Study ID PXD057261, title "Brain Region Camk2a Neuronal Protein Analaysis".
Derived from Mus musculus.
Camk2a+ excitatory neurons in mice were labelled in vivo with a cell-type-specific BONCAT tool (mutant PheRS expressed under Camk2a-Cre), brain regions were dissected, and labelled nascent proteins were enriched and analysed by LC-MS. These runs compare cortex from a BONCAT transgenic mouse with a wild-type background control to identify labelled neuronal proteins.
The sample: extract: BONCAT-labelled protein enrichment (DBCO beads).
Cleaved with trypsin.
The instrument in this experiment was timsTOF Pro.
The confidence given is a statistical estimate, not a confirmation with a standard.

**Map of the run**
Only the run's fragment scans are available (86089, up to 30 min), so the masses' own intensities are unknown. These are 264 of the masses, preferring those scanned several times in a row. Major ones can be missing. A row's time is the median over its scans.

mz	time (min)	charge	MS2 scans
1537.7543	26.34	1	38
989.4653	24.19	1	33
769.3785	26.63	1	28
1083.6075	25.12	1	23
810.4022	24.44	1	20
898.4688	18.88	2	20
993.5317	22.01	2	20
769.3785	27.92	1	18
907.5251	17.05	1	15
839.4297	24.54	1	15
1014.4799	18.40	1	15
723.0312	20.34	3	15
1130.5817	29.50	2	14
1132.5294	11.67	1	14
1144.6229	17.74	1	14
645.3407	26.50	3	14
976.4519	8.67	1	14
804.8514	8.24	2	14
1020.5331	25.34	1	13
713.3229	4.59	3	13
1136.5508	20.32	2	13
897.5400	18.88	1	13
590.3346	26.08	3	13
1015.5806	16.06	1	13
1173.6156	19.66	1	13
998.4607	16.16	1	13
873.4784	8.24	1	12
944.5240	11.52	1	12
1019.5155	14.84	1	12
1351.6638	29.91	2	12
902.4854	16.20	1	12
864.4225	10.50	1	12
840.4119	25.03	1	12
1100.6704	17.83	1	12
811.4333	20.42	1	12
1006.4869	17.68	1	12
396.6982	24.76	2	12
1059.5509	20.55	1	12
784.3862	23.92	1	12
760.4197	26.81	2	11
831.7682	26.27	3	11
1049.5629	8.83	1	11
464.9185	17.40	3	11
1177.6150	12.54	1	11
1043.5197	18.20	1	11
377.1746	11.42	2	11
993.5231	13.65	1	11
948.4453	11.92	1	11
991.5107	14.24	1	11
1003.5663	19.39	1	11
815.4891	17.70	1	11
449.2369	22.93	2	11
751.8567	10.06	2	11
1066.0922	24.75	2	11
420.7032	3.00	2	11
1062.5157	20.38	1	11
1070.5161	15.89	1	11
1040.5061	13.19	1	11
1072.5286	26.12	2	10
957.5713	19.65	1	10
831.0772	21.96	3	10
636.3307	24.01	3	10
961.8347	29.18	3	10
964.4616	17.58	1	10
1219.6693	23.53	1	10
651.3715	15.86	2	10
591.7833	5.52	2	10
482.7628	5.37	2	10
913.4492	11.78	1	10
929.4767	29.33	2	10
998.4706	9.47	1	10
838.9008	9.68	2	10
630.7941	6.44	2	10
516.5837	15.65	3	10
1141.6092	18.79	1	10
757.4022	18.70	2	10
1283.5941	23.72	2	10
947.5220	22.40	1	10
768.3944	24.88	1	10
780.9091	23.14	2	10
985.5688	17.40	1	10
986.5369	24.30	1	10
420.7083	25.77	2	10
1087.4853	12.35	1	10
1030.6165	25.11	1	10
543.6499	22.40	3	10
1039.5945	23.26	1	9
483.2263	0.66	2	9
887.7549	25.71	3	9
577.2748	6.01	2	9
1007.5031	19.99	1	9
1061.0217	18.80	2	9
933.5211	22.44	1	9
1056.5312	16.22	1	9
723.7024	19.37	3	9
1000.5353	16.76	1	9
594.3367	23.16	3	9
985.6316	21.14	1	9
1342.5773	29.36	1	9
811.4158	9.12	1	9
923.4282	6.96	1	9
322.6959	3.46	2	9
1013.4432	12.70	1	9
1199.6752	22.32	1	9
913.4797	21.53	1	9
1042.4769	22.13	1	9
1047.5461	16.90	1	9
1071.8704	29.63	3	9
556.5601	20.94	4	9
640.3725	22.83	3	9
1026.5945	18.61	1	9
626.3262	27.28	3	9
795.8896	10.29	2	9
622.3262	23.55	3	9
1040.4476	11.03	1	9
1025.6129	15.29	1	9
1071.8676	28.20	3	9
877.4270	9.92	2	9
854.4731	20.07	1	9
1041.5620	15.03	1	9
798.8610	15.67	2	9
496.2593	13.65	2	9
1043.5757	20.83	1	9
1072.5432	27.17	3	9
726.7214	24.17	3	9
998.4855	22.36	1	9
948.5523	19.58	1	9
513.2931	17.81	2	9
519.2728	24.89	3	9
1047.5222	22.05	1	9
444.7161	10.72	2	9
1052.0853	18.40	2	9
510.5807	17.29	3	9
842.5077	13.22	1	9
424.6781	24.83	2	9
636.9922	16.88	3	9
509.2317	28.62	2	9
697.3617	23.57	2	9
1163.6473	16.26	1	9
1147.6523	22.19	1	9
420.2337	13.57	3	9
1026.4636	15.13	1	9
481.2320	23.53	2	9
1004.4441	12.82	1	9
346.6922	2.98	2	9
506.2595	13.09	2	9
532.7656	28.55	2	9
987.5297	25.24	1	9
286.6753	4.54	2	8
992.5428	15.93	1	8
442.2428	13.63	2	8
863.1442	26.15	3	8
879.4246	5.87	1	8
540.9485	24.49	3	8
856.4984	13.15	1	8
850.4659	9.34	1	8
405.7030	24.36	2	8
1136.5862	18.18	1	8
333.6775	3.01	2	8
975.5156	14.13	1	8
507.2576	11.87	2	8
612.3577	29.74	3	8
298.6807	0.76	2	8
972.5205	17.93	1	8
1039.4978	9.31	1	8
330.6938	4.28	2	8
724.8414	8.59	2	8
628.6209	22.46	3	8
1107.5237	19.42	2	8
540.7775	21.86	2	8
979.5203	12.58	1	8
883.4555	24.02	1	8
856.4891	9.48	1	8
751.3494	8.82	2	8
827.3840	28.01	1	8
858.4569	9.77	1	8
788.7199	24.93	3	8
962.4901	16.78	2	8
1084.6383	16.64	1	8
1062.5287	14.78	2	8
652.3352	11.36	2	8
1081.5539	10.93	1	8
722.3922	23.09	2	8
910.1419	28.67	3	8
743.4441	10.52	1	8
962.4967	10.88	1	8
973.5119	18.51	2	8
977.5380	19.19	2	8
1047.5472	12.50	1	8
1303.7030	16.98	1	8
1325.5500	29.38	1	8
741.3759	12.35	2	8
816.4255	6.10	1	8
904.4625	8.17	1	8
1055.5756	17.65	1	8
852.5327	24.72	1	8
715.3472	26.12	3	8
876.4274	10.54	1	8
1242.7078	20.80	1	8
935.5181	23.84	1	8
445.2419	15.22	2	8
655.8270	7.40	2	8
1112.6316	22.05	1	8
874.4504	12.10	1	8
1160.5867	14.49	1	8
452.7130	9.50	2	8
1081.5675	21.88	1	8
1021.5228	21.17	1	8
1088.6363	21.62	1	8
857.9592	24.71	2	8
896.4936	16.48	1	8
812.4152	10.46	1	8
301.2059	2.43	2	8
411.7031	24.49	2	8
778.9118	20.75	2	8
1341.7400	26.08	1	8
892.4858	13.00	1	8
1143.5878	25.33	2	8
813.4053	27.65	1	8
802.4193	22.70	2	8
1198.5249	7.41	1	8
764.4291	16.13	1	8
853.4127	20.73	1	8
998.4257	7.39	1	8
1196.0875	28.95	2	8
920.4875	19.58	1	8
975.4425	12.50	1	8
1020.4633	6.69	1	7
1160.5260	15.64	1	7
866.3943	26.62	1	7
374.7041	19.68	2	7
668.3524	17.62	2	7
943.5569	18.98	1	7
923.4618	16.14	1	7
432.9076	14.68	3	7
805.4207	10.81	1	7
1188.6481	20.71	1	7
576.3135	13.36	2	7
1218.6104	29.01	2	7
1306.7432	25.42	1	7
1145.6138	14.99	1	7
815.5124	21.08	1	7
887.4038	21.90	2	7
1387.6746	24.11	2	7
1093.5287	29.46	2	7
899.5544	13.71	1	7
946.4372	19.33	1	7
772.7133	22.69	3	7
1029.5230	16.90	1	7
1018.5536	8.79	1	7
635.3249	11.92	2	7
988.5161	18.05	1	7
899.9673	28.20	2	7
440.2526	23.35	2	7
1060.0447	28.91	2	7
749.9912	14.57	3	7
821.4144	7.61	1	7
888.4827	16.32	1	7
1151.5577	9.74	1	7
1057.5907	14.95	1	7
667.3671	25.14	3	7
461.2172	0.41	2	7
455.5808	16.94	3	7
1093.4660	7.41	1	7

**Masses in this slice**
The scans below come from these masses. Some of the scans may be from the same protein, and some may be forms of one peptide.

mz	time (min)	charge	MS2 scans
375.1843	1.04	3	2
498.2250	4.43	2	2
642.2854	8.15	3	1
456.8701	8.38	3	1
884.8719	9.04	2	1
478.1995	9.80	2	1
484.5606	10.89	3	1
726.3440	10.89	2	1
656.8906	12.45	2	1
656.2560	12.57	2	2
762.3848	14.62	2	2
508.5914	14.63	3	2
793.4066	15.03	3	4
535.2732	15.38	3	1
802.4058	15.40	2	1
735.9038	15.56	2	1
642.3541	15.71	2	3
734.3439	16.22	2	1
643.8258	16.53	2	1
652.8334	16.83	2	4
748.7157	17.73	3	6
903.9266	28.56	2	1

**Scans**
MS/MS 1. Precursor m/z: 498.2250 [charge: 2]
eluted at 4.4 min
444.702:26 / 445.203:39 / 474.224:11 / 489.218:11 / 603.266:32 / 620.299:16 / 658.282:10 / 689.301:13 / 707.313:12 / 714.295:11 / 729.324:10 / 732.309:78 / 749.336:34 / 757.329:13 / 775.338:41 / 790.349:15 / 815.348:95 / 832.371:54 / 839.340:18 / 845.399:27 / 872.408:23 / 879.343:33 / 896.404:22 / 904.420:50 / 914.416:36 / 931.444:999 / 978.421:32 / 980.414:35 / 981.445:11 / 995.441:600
Assigned peaks: y4 620.299, y5 749.336, y3-NH3 474.224, y4-NH3 603.266, y5-NH3 732.309, y6-CH4SO 832.371, y6-NH3 879.343, b6-CH4SO 757.329, prec-H2O++ 489.218, prec 995.441
Candidate sequences: {"VM[Oxidation]EEC[Carbamidomethyl]RR": 0.90}

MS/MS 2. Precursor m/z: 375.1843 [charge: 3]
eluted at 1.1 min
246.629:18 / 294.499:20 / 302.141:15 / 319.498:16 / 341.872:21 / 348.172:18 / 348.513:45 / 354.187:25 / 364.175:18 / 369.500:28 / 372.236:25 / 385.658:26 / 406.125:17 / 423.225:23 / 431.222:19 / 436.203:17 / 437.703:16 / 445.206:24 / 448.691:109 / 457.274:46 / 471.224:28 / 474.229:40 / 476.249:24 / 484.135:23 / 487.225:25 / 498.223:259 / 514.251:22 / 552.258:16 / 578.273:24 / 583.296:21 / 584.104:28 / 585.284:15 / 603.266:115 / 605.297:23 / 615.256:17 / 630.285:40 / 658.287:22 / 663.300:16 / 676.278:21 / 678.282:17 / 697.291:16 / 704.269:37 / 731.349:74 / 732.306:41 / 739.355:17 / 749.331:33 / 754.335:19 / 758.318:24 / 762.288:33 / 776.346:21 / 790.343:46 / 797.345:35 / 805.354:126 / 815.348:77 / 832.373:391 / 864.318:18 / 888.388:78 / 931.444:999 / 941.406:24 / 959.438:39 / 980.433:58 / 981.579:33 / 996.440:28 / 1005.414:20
Assigned peaks: y5 749.331, y6++ 448.691, y7++ 498.223, y3-NH3 474.229, y4-NH3 603.266, y4-NH3++ 302.141, y5-NH3 732.306, y6-CH4SO 832.373, y7-CH4SO 931.444, b4-NH3 487.225
Candidate sequences: {"KVM[Oxidation]EEC[Carbamidomethyl]RR": 0.90}

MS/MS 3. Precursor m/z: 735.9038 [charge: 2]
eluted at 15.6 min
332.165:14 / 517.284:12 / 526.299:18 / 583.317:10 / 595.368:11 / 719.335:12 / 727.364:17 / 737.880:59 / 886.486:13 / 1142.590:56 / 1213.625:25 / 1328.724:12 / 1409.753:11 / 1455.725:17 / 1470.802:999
Assigned peaks: y4 517.284, y12 1328.724, b6 526.299, prec 1470.802
Candidate sequences: {"AAAIQAISLDADRR": 0.60}

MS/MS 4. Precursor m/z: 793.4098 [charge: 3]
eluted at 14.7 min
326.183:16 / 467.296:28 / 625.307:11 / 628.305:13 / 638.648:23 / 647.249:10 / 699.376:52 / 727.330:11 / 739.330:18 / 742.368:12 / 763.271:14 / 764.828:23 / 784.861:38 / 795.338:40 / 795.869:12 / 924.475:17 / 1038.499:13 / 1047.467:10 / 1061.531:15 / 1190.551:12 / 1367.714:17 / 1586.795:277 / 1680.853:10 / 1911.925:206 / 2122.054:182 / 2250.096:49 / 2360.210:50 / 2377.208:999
Assigned peaks: y6 699.376, y9 1038.499, y13++ 742.368, y17 1911.925, y19 2122.054, y19++ 1061.531, y20 2250.096, b4 467.296
Candidate sequences: {"KQPIPTETFQVADSHPEVAQR": 0.90}

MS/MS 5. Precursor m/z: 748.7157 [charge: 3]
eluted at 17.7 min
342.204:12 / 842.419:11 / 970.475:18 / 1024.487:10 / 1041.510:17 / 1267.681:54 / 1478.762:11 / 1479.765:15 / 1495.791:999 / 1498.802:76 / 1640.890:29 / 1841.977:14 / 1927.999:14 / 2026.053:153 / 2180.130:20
Assigned peaks: y17 1640.890, y19 1841.977, y21 2026.053
Candidate sequences: {"AM[Oxidation]PSNSPVAALAATGKEEGLSAR": 0.60}

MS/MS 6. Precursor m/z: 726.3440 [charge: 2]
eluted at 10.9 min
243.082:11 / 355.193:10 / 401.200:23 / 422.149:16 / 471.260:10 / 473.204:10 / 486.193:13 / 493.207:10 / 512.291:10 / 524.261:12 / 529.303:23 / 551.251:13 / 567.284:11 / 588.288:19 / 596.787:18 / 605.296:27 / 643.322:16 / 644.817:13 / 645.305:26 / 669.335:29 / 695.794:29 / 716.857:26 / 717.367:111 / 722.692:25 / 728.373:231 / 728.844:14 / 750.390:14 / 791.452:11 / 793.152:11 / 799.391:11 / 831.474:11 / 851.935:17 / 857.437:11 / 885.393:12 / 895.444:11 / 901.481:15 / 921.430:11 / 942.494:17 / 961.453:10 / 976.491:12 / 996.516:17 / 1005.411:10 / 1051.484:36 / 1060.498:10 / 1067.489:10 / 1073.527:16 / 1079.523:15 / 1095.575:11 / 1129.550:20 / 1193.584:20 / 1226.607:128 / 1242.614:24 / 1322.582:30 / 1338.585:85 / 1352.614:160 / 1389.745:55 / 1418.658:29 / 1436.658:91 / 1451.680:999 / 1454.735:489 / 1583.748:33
Assigned peaks: y4 401.200, y5 529.303, y10++ 596.787, y11 1352.614, b8 1051.484, y10-NH3++ 588.288, prec 1451.680
Candidate sequences: {"VC[Carbamidomethyl]FNC[Carbamidomethyl]NKKPGDL": 0.90}

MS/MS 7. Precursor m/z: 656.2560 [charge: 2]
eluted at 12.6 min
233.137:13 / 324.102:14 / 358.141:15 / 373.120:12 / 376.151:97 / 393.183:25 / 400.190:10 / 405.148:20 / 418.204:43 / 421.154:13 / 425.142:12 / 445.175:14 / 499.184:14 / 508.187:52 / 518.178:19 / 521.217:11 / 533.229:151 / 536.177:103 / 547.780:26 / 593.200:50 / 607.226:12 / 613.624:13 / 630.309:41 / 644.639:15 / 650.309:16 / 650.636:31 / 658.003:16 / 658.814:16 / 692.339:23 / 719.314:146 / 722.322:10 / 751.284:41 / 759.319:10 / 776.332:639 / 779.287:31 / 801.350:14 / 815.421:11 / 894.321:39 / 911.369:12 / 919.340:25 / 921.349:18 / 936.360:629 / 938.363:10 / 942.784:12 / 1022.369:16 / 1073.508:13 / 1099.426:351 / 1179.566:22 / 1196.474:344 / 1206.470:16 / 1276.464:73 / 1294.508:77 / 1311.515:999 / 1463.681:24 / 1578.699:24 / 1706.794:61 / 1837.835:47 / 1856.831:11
Assigned peaks: y3 418.204, y4 533.229, y5 719.314, y6 776.332, y7 936.360, y8 1099.426, y9 1196.474, b3 376.151, b4 536.177, b5 593.200, b6 779.287, b7 894.321, b8 1022.369, y3-H2O 400.190, y6-NH3 759.319, y7-NH3 919.340, b3-H2O 358.141, b4-H2O 518.178, a4 508.187, a6 751.284, int YC[Carbamidomethyl] 324.102, int PYC[Carbamidomethyl] 421.154
Candidate sequences: {"DPYC[Carbamidomethyl]GWDQDR": 0.99}

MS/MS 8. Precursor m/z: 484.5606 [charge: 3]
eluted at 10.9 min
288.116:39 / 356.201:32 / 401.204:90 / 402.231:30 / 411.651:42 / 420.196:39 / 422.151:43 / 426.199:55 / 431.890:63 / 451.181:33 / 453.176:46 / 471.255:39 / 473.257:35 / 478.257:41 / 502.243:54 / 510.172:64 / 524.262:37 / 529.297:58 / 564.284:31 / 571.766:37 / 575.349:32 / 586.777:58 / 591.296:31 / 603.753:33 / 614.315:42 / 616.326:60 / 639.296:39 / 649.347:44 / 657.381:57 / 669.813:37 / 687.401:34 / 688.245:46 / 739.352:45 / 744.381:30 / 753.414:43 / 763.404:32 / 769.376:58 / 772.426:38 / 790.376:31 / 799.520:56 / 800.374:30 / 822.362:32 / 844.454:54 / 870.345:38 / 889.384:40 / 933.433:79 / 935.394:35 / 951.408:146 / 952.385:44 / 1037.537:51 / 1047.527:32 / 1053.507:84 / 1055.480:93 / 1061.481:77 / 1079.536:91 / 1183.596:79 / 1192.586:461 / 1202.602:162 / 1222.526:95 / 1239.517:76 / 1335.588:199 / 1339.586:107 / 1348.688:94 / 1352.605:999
Same neutral mass as scan 6, in a different charge state and at about the same time. Shared peaks include that scan's y4, y5 and y11.
Assigned peaks: y4 401.204, y5 529.297, y6 657.381, y10 1192.586, y11 1352.605, y7-H2O 753.414, y11-NH3 1335.588, int C[Carbamidomethyl]FN 422.151
Candidate sequences: {"VC[Carbamidomethyl]FNC[Carbamidomethyl]NKKPGDL": 0.75}

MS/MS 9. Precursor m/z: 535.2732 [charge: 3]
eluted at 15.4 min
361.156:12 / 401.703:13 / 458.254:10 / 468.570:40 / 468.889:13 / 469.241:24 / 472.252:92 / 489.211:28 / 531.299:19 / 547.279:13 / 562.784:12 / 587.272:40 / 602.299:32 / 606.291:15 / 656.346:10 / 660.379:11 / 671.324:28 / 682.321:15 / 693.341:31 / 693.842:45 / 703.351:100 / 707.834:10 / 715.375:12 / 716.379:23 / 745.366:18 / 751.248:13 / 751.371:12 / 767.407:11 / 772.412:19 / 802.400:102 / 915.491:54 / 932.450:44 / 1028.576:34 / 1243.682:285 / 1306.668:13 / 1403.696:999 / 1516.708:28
Assigned peaks: y4 472.252, y5 587.272, y6 715.375, y7++ 401.703, y8 915.491, y8++ 458.254, y9 1028.576, y11 1243.682, y12 1403.696, y12+++ 468.570, b3 361.156, b7 802.400, y12-H2O++ 693.341, y12-NH3++ 693.842, b6-H2O 671.324, int LC[Carbamidomethyl]SQ 489.211
Candidate sequences: {"SLC[Carbamidomethyl]SQLLSKDPAER": 0.99}

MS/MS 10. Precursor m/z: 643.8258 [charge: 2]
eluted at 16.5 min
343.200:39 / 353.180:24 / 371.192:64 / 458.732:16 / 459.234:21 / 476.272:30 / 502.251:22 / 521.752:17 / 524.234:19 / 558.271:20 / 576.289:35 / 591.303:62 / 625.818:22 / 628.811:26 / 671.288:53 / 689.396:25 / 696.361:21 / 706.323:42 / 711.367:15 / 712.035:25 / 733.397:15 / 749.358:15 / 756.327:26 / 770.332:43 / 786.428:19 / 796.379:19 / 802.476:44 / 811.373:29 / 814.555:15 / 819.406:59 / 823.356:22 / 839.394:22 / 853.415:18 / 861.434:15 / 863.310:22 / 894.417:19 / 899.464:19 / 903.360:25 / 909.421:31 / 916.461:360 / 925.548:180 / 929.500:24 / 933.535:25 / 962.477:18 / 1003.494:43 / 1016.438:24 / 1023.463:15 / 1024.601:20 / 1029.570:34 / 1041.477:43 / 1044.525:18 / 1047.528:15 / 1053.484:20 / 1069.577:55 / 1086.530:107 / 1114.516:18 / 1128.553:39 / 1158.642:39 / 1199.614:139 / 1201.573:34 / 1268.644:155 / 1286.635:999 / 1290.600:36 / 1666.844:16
Assigned peaks: y4 476.272, y5 591.303, y6 706.323, y7 819.406, y8 916.461, y8++ 458.732, y9 1003.494, y9++ 502.251, y10 1086.530, y11 1199.614, b4 371.192, b7 696.361, b8 811.373, b10 1041.477, b4-H2O 353.180, b9-H2O 894.417, b10-H2O 1023.463, a4 343.200, int PLDDTE 671.288
Candidate sequences: {"SLT[Dehydrated]SPLDDTEVK": 0.80, "S[Dehydrated]LTSPLDDTEVK": 0.05}

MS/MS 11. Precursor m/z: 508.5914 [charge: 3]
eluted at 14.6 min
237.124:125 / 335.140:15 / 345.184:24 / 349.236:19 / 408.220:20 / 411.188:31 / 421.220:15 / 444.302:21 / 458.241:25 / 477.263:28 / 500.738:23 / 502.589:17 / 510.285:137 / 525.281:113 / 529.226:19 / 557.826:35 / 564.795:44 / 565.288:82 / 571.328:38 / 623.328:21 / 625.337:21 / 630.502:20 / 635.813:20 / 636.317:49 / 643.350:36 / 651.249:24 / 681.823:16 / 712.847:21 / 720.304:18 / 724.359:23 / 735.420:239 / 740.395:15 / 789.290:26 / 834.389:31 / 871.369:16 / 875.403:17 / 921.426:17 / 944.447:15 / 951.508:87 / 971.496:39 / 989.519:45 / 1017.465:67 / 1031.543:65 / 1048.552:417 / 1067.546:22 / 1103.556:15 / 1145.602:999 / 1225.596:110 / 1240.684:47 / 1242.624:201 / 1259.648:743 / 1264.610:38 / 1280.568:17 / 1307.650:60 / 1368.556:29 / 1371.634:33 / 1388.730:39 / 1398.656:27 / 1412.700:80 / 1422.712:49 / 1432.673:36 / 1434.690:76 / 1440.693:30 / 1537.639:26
Assigned peaks: y3 444.302, y6 735.420, y8 951.508, y9 1048.552, y10 1145.602, y11 1259.648, y12 1422.712, y5-NH3 571.328, y10-NH3++ 564.795, y11-NH3 1242.624, a2 237.124, prec-H2O+++ 502.589, int PPTD 411.188
Candidate sequences: {"TYNPPTDFSGLRR": 0.99}

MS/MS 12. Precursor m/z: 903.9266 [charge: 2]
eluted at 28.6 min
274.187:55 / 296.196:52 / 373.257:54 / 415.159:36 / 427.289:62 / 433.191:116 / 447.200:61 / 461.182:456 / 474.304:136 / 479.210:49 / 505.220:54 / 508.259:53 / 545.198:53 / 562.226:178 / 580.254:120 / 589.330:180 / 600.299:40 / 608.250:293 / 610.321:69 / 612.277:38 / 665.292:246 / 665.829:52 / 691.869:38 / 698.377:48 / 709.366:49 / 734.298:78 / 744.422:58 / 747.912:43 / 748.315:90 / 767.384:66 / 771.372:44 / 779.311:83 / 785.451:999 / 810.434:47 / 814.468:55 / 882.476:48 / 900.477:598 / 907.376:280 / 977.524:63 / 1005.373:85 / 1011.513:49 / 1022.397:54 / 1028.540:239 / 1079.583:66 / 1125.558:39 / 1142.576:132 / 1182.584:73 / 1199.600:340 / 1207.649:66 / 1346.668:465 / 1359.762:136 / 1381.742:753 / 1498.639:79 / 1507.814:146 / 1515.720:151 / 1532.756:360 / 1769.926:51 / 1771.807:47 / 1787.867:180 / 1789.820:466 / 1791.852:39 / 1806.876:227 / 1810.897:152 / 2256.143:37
Assigned peaks: y2 274.187, y3 373.257, y4 474.304, y5 589.330, y7 785.451, y8 900.477, y9 1028.540, y10 1142.576, y11 1199.600, y11++ 600.299, y12 1346.668, y13 1532.756, b3 461.182, b4 608.250, b6 779.311, b7 907.376, b8 1022.397, y8-H2O 882.476, y9-NH3 1011.513, y10-NH3 1125.558, y11-NH3 1182.584, y13-NH3 1515.720, b8-NH3 1005.373, a3 433.191, a4 580.254, int GNQD 415.159, int FGNQ 447.200, int WFGN 505.220
Candidate sequences: {"[Gln->pyro-Glu]-QYWFGNQDPVDTVVR": 0.99}

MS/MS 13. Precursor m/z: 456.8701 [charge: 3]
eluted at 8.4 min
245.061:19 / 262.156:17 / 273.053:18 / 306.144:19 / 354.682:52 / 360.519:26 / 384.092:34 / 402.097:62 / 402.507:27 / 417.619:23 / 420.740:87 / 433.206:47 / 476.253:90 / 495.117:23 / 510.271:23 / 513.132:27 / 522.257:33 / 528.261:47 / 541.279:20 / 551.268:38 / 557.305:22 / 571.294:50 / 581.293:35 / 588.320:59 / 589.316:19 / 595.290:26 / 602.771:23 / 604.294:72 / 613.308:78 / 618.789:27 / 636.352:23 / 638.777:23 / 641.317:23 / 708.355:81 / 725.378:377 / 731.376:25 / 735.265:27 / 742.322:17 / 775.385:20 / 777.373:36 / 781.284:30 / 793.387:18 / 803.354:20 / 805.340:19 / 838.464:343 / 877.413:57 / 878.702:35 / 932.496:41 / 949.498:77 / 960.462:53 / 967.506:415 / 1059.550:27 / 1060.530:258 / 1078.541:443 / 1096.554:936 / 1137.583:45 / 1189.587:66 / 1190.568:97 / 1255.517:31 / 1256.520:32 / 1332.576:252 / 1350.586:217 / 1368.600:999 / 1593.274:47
Assigned peaks: y4 588.320, y5 725.378, y6 838.464, y7 967.506, y8 1096.554, y9++ 613.308, b2 273.053, b3 402.097, b6 781.284, y4-NH3 571.294, y5-NH3 708.355, y5-NH3++ 354.682, y7-H2O 949.498, y8-H2O 1078.541, y9-H2O++ 604.294, b3-H2O 384.092, b4-H2O 513.132, a2 245.061, prec 1368.600, int HRQE 551.268
Candidate sequences: {"C[Pyro-carbamidomethyl]EEELHRQER": 0.90}

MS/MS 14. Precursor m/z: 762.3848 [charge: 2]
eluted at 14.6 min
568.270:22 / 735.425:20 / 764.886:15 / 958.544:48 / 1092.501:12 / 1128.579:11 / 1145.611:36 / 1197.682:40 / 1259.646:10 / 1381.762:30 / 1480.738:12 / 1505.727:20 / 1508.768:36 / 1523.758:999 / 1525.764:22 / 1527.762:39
Same neutral mass as scan 11, at another charge and at about the same time. Recurring here: scan 11's y6, y10 and y11.
Assigned peaks: y6 735.425, y10 1145.611, y11 1259.646, y10-NH3 1128.579, prec 1523.758
Candidate sequences: {"TYNPPTDFSGLRR": 0.90}

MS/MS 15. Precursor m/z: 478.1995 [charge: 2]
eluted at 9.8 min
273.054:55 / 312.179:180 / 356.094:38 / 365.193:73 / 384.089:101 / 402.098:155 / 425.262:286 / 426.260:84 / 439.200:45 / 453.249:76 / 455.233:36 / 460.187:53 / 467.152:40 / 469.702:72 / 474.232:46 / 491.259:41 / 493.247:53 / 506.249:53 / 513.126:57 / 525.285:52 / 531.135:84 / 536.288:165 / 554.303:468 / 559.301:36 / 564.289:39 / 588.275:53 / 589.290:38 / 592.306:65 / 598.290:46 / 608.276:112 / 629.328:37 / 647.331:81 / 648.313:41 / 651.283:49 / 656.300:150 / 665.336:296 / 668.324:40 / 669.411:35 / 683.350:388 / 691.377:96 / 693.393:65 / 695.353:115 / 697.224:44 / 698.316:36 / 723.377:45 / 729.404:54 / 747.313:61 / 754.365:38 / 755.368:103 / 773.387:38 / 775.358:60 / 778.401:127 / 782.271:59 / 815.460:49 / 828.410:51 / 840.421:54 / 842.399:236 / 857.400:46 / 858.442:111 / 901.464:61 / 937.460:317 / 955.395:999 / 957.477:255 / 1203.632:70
Relative to scan 13, the neutral mass is about 413.20 Da lighter. Recurring here: scan 13's b2 and b3. Moved by the same mass: scan 13's y5 to 312.179 (y2 here), y6 to 425.262 (y3 here), y7 to 554.303 (y4 here), y8 to 683.350 (y5 here).
Assigned peaks: y2 312.179, y3 425.262, y4 554.303, y5 683.350, b2 273.054, b3 402.098, b4 531.135, y4-H2O 536.288, y5-H2O 665.336, b3-H2O 384.089, b4-H2O 513.126, prec 955.395
Candidate sequences: {"C[Pyro-carbamidomethyl]EEELHR": 0.55}

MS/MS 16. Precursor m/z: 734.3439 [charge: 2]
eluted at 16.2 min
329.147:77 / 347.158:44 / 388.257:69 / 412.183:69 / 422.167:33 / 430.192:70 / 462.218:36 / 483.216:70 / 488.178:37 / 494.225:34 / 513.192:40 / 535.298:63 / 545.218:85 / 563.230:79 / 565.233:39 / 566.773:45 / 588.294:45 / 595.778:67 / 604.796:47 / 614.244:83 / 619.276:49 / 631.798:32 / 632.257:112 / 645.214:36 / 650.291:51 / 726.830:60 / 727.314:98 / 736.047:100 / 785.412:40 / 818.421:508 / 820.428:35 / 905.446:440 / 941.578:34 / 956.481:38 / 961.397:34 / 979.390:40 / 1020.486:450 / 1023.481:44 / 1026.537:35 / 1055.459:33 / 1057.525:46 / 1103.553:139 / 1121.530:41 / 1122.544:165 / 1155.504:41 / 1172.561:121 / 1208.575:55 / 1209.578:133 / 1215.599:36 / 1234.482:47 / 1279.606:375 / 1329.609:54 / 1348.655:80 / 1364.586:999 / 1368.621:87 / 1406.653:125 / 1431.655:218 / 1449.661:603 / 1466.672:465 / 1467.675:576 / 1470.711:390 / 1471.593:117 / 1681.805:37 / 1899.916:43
Assigned peaks: y4 388.257, y5 535.298, y7 818.421, y8 905.446, y9 1020.486, y10 1121.530, y11 1208.575, y11++ 604.796, y12 1279.606, b4 347.158, b6 563.230, y9-CH4SO 956.481, y11-H2O++ 595.778, y12-CH4SO 1215.599, y12-NH3++ 631.798, b4-H2O 329.147, b5-H2O 430.192, b6-H2O 545.218, b7-H2O 632.257, prec 1467.675
Candidate sequences: {"TSASTDSPWM[Oxidation]GLAK": 0.99}

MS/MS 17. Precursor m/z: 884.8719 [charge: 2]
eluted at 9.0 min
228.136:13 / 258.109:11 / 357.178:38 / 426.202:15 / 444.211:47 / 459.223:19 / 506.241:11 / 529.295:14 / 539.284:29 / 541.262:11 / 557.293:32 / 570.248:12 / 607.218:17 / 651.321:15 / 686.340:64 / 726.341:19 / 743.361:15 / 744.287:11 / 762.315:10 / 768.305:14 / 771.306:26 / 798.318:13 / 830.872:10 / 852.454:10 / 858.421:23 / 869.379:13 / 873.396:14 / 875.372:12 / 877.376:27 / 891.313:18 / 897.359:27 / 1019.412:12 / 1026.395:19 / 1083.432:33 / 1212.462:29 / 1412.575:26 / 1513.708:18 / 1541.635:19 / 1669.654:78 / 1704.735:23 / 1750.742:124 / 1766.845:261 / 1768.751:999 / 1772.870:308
Assigned peaks: y4 506.241, y6 768.305, y7 897.359, y8 1026.395, y9 1083.432, y10 1212.462, y12 1412.575, y13 1541.635, y13++ 771.306, y14 1669.654, b2 228.136, b3 357.178, b4 444.211, b5 557.293, b6 686.340, b7 743.361, y13-H2O++ 762.315, b4-H2O 426.202, b5-H2O 539.284, b7-NH3 726.341, prec 1768.751
Candidate sequences: {"VQESLEGEEM[Oxidation]DEETK": 0.99}

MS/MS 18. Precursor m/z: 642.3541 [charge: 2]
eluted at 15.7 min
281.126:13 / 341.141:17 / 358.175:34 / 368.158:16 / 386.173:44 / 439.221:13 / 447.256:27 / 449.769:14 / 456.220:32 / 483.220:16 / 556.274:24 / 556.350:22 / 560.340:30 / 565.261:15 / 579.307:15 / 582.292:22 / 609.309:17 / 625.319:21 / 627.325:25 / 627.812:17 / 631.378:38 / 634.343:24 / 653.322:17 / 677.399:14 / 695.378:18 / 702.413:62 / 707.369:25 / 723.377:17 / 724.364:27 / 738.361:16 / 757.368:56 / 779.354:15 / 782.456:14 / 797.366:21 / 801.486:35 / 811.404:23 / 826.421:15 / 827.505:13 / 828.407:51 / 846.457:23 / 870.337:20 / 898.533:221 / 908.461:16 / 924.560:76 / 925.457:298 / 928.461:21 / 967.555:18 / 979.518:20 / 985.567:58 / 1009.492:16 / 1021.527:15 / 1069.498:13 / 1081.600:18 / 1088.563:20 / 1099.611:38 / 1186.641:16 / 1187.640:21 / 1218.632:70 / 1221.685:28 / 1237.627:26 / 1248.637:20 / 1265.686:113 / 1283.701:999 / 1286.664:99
Assigned peaks: y5 447.256, y6 560.340, y7 631.378, y8 702.413, y9 801.486, y10 898.533, y10++ 449.769, y11 985.567, y12 1099.611, y13 1186.641, b4 386.173, b5 483.220, b6 582.292, b7 653.322, b8 724.364, b11 979.518, y11-H2O 967.555, y12-H2O 1081.600, b3-H2O 281.126, b4-H2O 368.158, b6-NH3 565.261, a4 358.175, prec 1283.701, y13 iso1 1187.640
Candidate sequences: {"PSNSPVAALAATGK": 0.99}

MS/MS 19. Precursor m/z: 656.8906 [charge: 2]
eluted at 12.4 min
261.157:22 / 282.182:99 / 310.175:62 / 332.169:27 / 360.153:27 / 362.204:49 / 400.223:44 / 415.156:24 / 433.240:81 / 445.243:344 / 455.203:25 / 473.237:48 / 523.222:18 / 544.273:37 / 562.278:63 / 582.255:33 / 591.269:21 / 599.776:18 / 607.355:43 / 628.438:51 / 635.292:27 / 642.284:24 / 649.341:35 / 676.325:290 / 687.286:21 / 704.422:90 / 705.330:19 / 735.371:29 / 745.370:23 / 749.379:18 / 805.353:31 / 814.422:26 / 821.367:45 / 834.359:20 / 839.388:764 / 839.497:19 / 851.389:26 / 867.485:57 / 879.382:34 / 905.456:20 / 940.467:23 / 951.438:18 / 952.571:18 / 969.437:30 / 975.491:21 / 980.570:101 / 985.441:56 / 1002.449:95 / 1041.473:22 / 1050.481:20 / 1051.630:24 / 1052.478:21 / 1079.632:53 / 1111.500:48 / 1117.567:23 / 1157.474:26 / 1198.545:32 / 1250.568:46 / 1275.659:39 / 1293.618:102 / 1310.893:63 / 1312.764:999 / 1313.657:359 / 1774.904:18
Assigned peaks: b6 704.422, b7 867.485, b8 980.570, b9 1079.632, a8 952.571
Candidate sequences: {"RHPITVYLVSK": 0.90}

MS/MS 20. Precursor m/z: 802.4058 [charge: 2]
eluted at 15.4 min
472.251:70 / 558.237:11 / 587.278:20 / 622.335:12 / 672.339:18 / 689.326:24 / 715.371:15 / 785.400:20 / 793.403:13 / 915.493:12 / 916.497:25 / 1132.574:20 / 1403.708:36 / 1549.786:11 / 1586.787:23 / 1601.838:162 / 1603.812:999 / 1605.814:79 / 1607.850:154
Same neutral mass as scan 9, in a different charge state and at about the same time. The peaks in common include that scan's y4, y5, y6, y8 and y12.
Assigned peaks: y4 472.251, y5 587.278, y6 715.371, y8 915.493, y11++ 622.335, y12 1403.708, b6 689.326, b10 1132.574, b5-H2O 558.237, b7-NH3 785.400, prec-H2O++ 793.403, prec 1603.812
Candidate sequences: {"SLC[Carbamidomethyl]SQLLSKDPAER": 0.90}

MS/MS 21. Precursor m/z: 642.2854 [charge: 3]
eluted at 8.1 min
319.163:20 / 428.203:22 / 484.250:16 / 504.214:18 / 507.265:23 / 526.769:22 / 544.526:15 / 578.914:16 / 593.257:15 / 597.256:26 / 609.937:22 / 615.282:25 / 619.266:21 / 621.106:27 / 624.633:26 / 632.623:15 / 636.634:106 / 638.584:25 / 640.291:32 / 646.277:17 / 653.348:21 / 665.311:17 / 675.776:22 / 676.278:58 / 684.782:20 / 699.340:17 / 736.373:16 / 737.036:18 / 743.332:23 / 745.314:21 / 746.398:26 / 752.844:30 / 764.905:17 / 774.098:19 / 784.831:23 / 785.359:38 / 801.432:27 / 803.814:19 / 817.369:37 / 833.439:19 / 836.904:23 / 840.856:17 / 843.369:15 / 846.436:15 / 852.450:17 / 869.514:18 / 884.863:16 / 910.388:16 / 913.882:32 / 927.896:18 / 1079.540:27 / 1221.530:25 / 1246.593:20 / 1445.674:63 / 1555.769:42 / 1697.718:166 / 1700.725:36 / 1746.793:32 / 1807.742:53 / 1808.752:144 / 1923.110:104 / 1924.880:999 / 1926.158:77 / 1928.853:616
Assigned peaks: y11++ 684.782, y13++ 784.831, y14 1697.718, y11-H2O++ 675.776, y11-NH3++ 676.278, y13-CH4SO++ 752.844, y14-NH3++ 840.856, y15-H2O 1807.742, y15-NH3 1808.752
Candidate sequences: {"VQESLEGEEM[Oxidation]DEETKR": 0.60}

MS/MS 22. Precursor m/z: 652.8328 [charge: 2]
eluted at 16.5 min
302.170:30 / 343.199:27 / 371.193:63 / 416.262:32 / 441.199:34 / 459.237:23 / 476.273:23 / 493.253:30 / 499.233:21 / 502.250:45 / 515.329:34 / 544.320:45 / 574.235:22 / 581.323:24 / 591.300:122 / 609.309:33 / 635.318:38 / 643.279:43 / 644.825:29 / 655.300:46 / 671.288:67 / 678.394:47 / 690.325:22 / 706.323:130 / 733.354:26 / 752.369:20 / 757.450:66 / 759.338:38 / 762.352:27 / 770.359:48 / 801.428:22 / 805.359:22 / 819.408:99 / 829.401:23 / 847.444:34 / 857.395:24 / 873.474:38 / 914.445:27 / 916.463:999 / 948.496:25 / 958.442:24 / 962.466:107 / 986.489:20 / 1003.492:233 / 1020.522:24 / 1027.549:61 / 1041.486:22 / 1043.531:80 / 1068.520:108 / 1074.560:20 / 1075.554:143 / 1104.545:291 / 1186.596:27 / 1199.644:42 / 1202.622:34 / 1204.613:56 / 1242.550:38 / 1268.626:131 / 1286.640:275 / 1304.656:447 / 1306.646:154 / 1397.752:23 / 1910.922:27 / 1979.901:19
Assigned peaks: y4 476.273, y5 591.300, y6 706.323, y7 819.408, y8 916.463, y9 1003.492, y9++ 502.250, y10 1104.545, y11++ 609.309, b3 302.170, b8 829.401, y4-NH3 459.237, y9-H2O++ 493.253, b4-H2O 371.193, b6-H2O 581.323, b10-H2O 1041.486, prec 1304.656, int PLDD 441.199, int PLDDTE 671.288
Candidate sequences: {"SLTSPLDDTEVK": 0.99}

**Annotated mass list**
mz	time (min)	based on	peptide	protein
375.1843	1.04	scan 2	KVM[Oxidation]EEC[Carbamidomethyl]RR	Vapb
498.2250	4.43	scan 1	VM[Oxidation]EEC[Carbamidomethyl]RR	Vapb
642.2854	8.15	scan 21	VQESLEGEEM[Oxidation]DEETKR (uncertain)	Zfyve1, if the peptide is right
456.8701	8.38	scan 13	C[Pyro-carbamidomethyl]EEELHRQER	Zfyve1
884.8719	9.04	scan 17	VQESLEGEEM[Oxidation]DEETK	Zfyve1
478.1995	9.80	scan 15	C[Pyro-carbamidomethyl]EEELHR (uncertain)	Zfyve1, if the peptide is right
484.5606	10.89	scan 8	VC[Carbamidomethyl]FNC[Carbamidomethyl]NKKPGDL (uncertain)	Zfyve1, if the peptide is right
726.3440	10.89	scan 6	VC[Carbamidomethyl]FNC[Carbamidomethyl]NKKPGDL	Zfyve1
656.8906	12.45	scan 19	RHPITVYLVSK	Zfyve1
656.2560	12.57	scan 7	DPYC[Carbamidomethyl]GWDQDR	Sema7a
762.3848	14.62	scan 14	TYNPPTDFSGLRR	Zfyve1
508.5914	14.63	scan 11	TYNPPTDFSGLRR	Zfyve1
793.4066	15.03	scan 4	KQPIPTETFQVADSHPEVAQR	Sema7a
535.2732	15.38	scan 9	SLC[Carbamidomethyl]SQLLSKDPAER	Grk6
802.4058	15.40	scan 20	SLC[Carbamidomethyl]SQLLSKDPAER	Grk6
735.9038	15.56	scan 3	AAAIQAISLDADRR (uncertain)	Sema7a, if the peptide is right
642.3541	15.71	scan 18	PSNSPVAALAATGK	Vapb
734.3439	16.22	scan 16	TSASTDSPWM[Oxidation]GLAK	Zfyve1
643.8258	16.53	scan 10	SLT[Dehydrated]SPLDDTEVK (site uncertain)	Vapb
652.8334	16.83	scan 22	SLTSPLDDTEVK	Vapb
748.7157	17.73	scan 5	AM[Oxidation]PSNSPVAALAATGKEEGLSAR (uncertain)	Vapb, if the peptide is right
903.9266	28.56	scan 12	[Gln->pyro-Glu]-QYWFGNQDPVDTVVR	Zfyve1

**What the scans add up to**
- Scans 1, 2, 10, 18 and 22: 4 peptides of Vesicle-associated membrane protein-associated protein B (Vapb, Q9QY76). These scans cover residues 156-175 and 203-216 of its 243 residues. Scan 5 may belong here too.
- Scans 4 and 7: 2 peptides of Semaphorin-7A (Sema7a, Q9QUR8). These scans cover residues 368-388 and 506-515 of its 664 residues. Scan 3 may belong here too.
- Scans 6, 11, 12, 13, 14, 16, 17 and 19: 7 peptides of Zinc finger FYVE domain-containing protein 1 (Zfyve1, Q810J8). These scans cover residues 45-54, 115-140, 364-376, 488-501, 522-536 and 766-777 of its 777 residues. Scans 8, 15 and 21 may belong here too.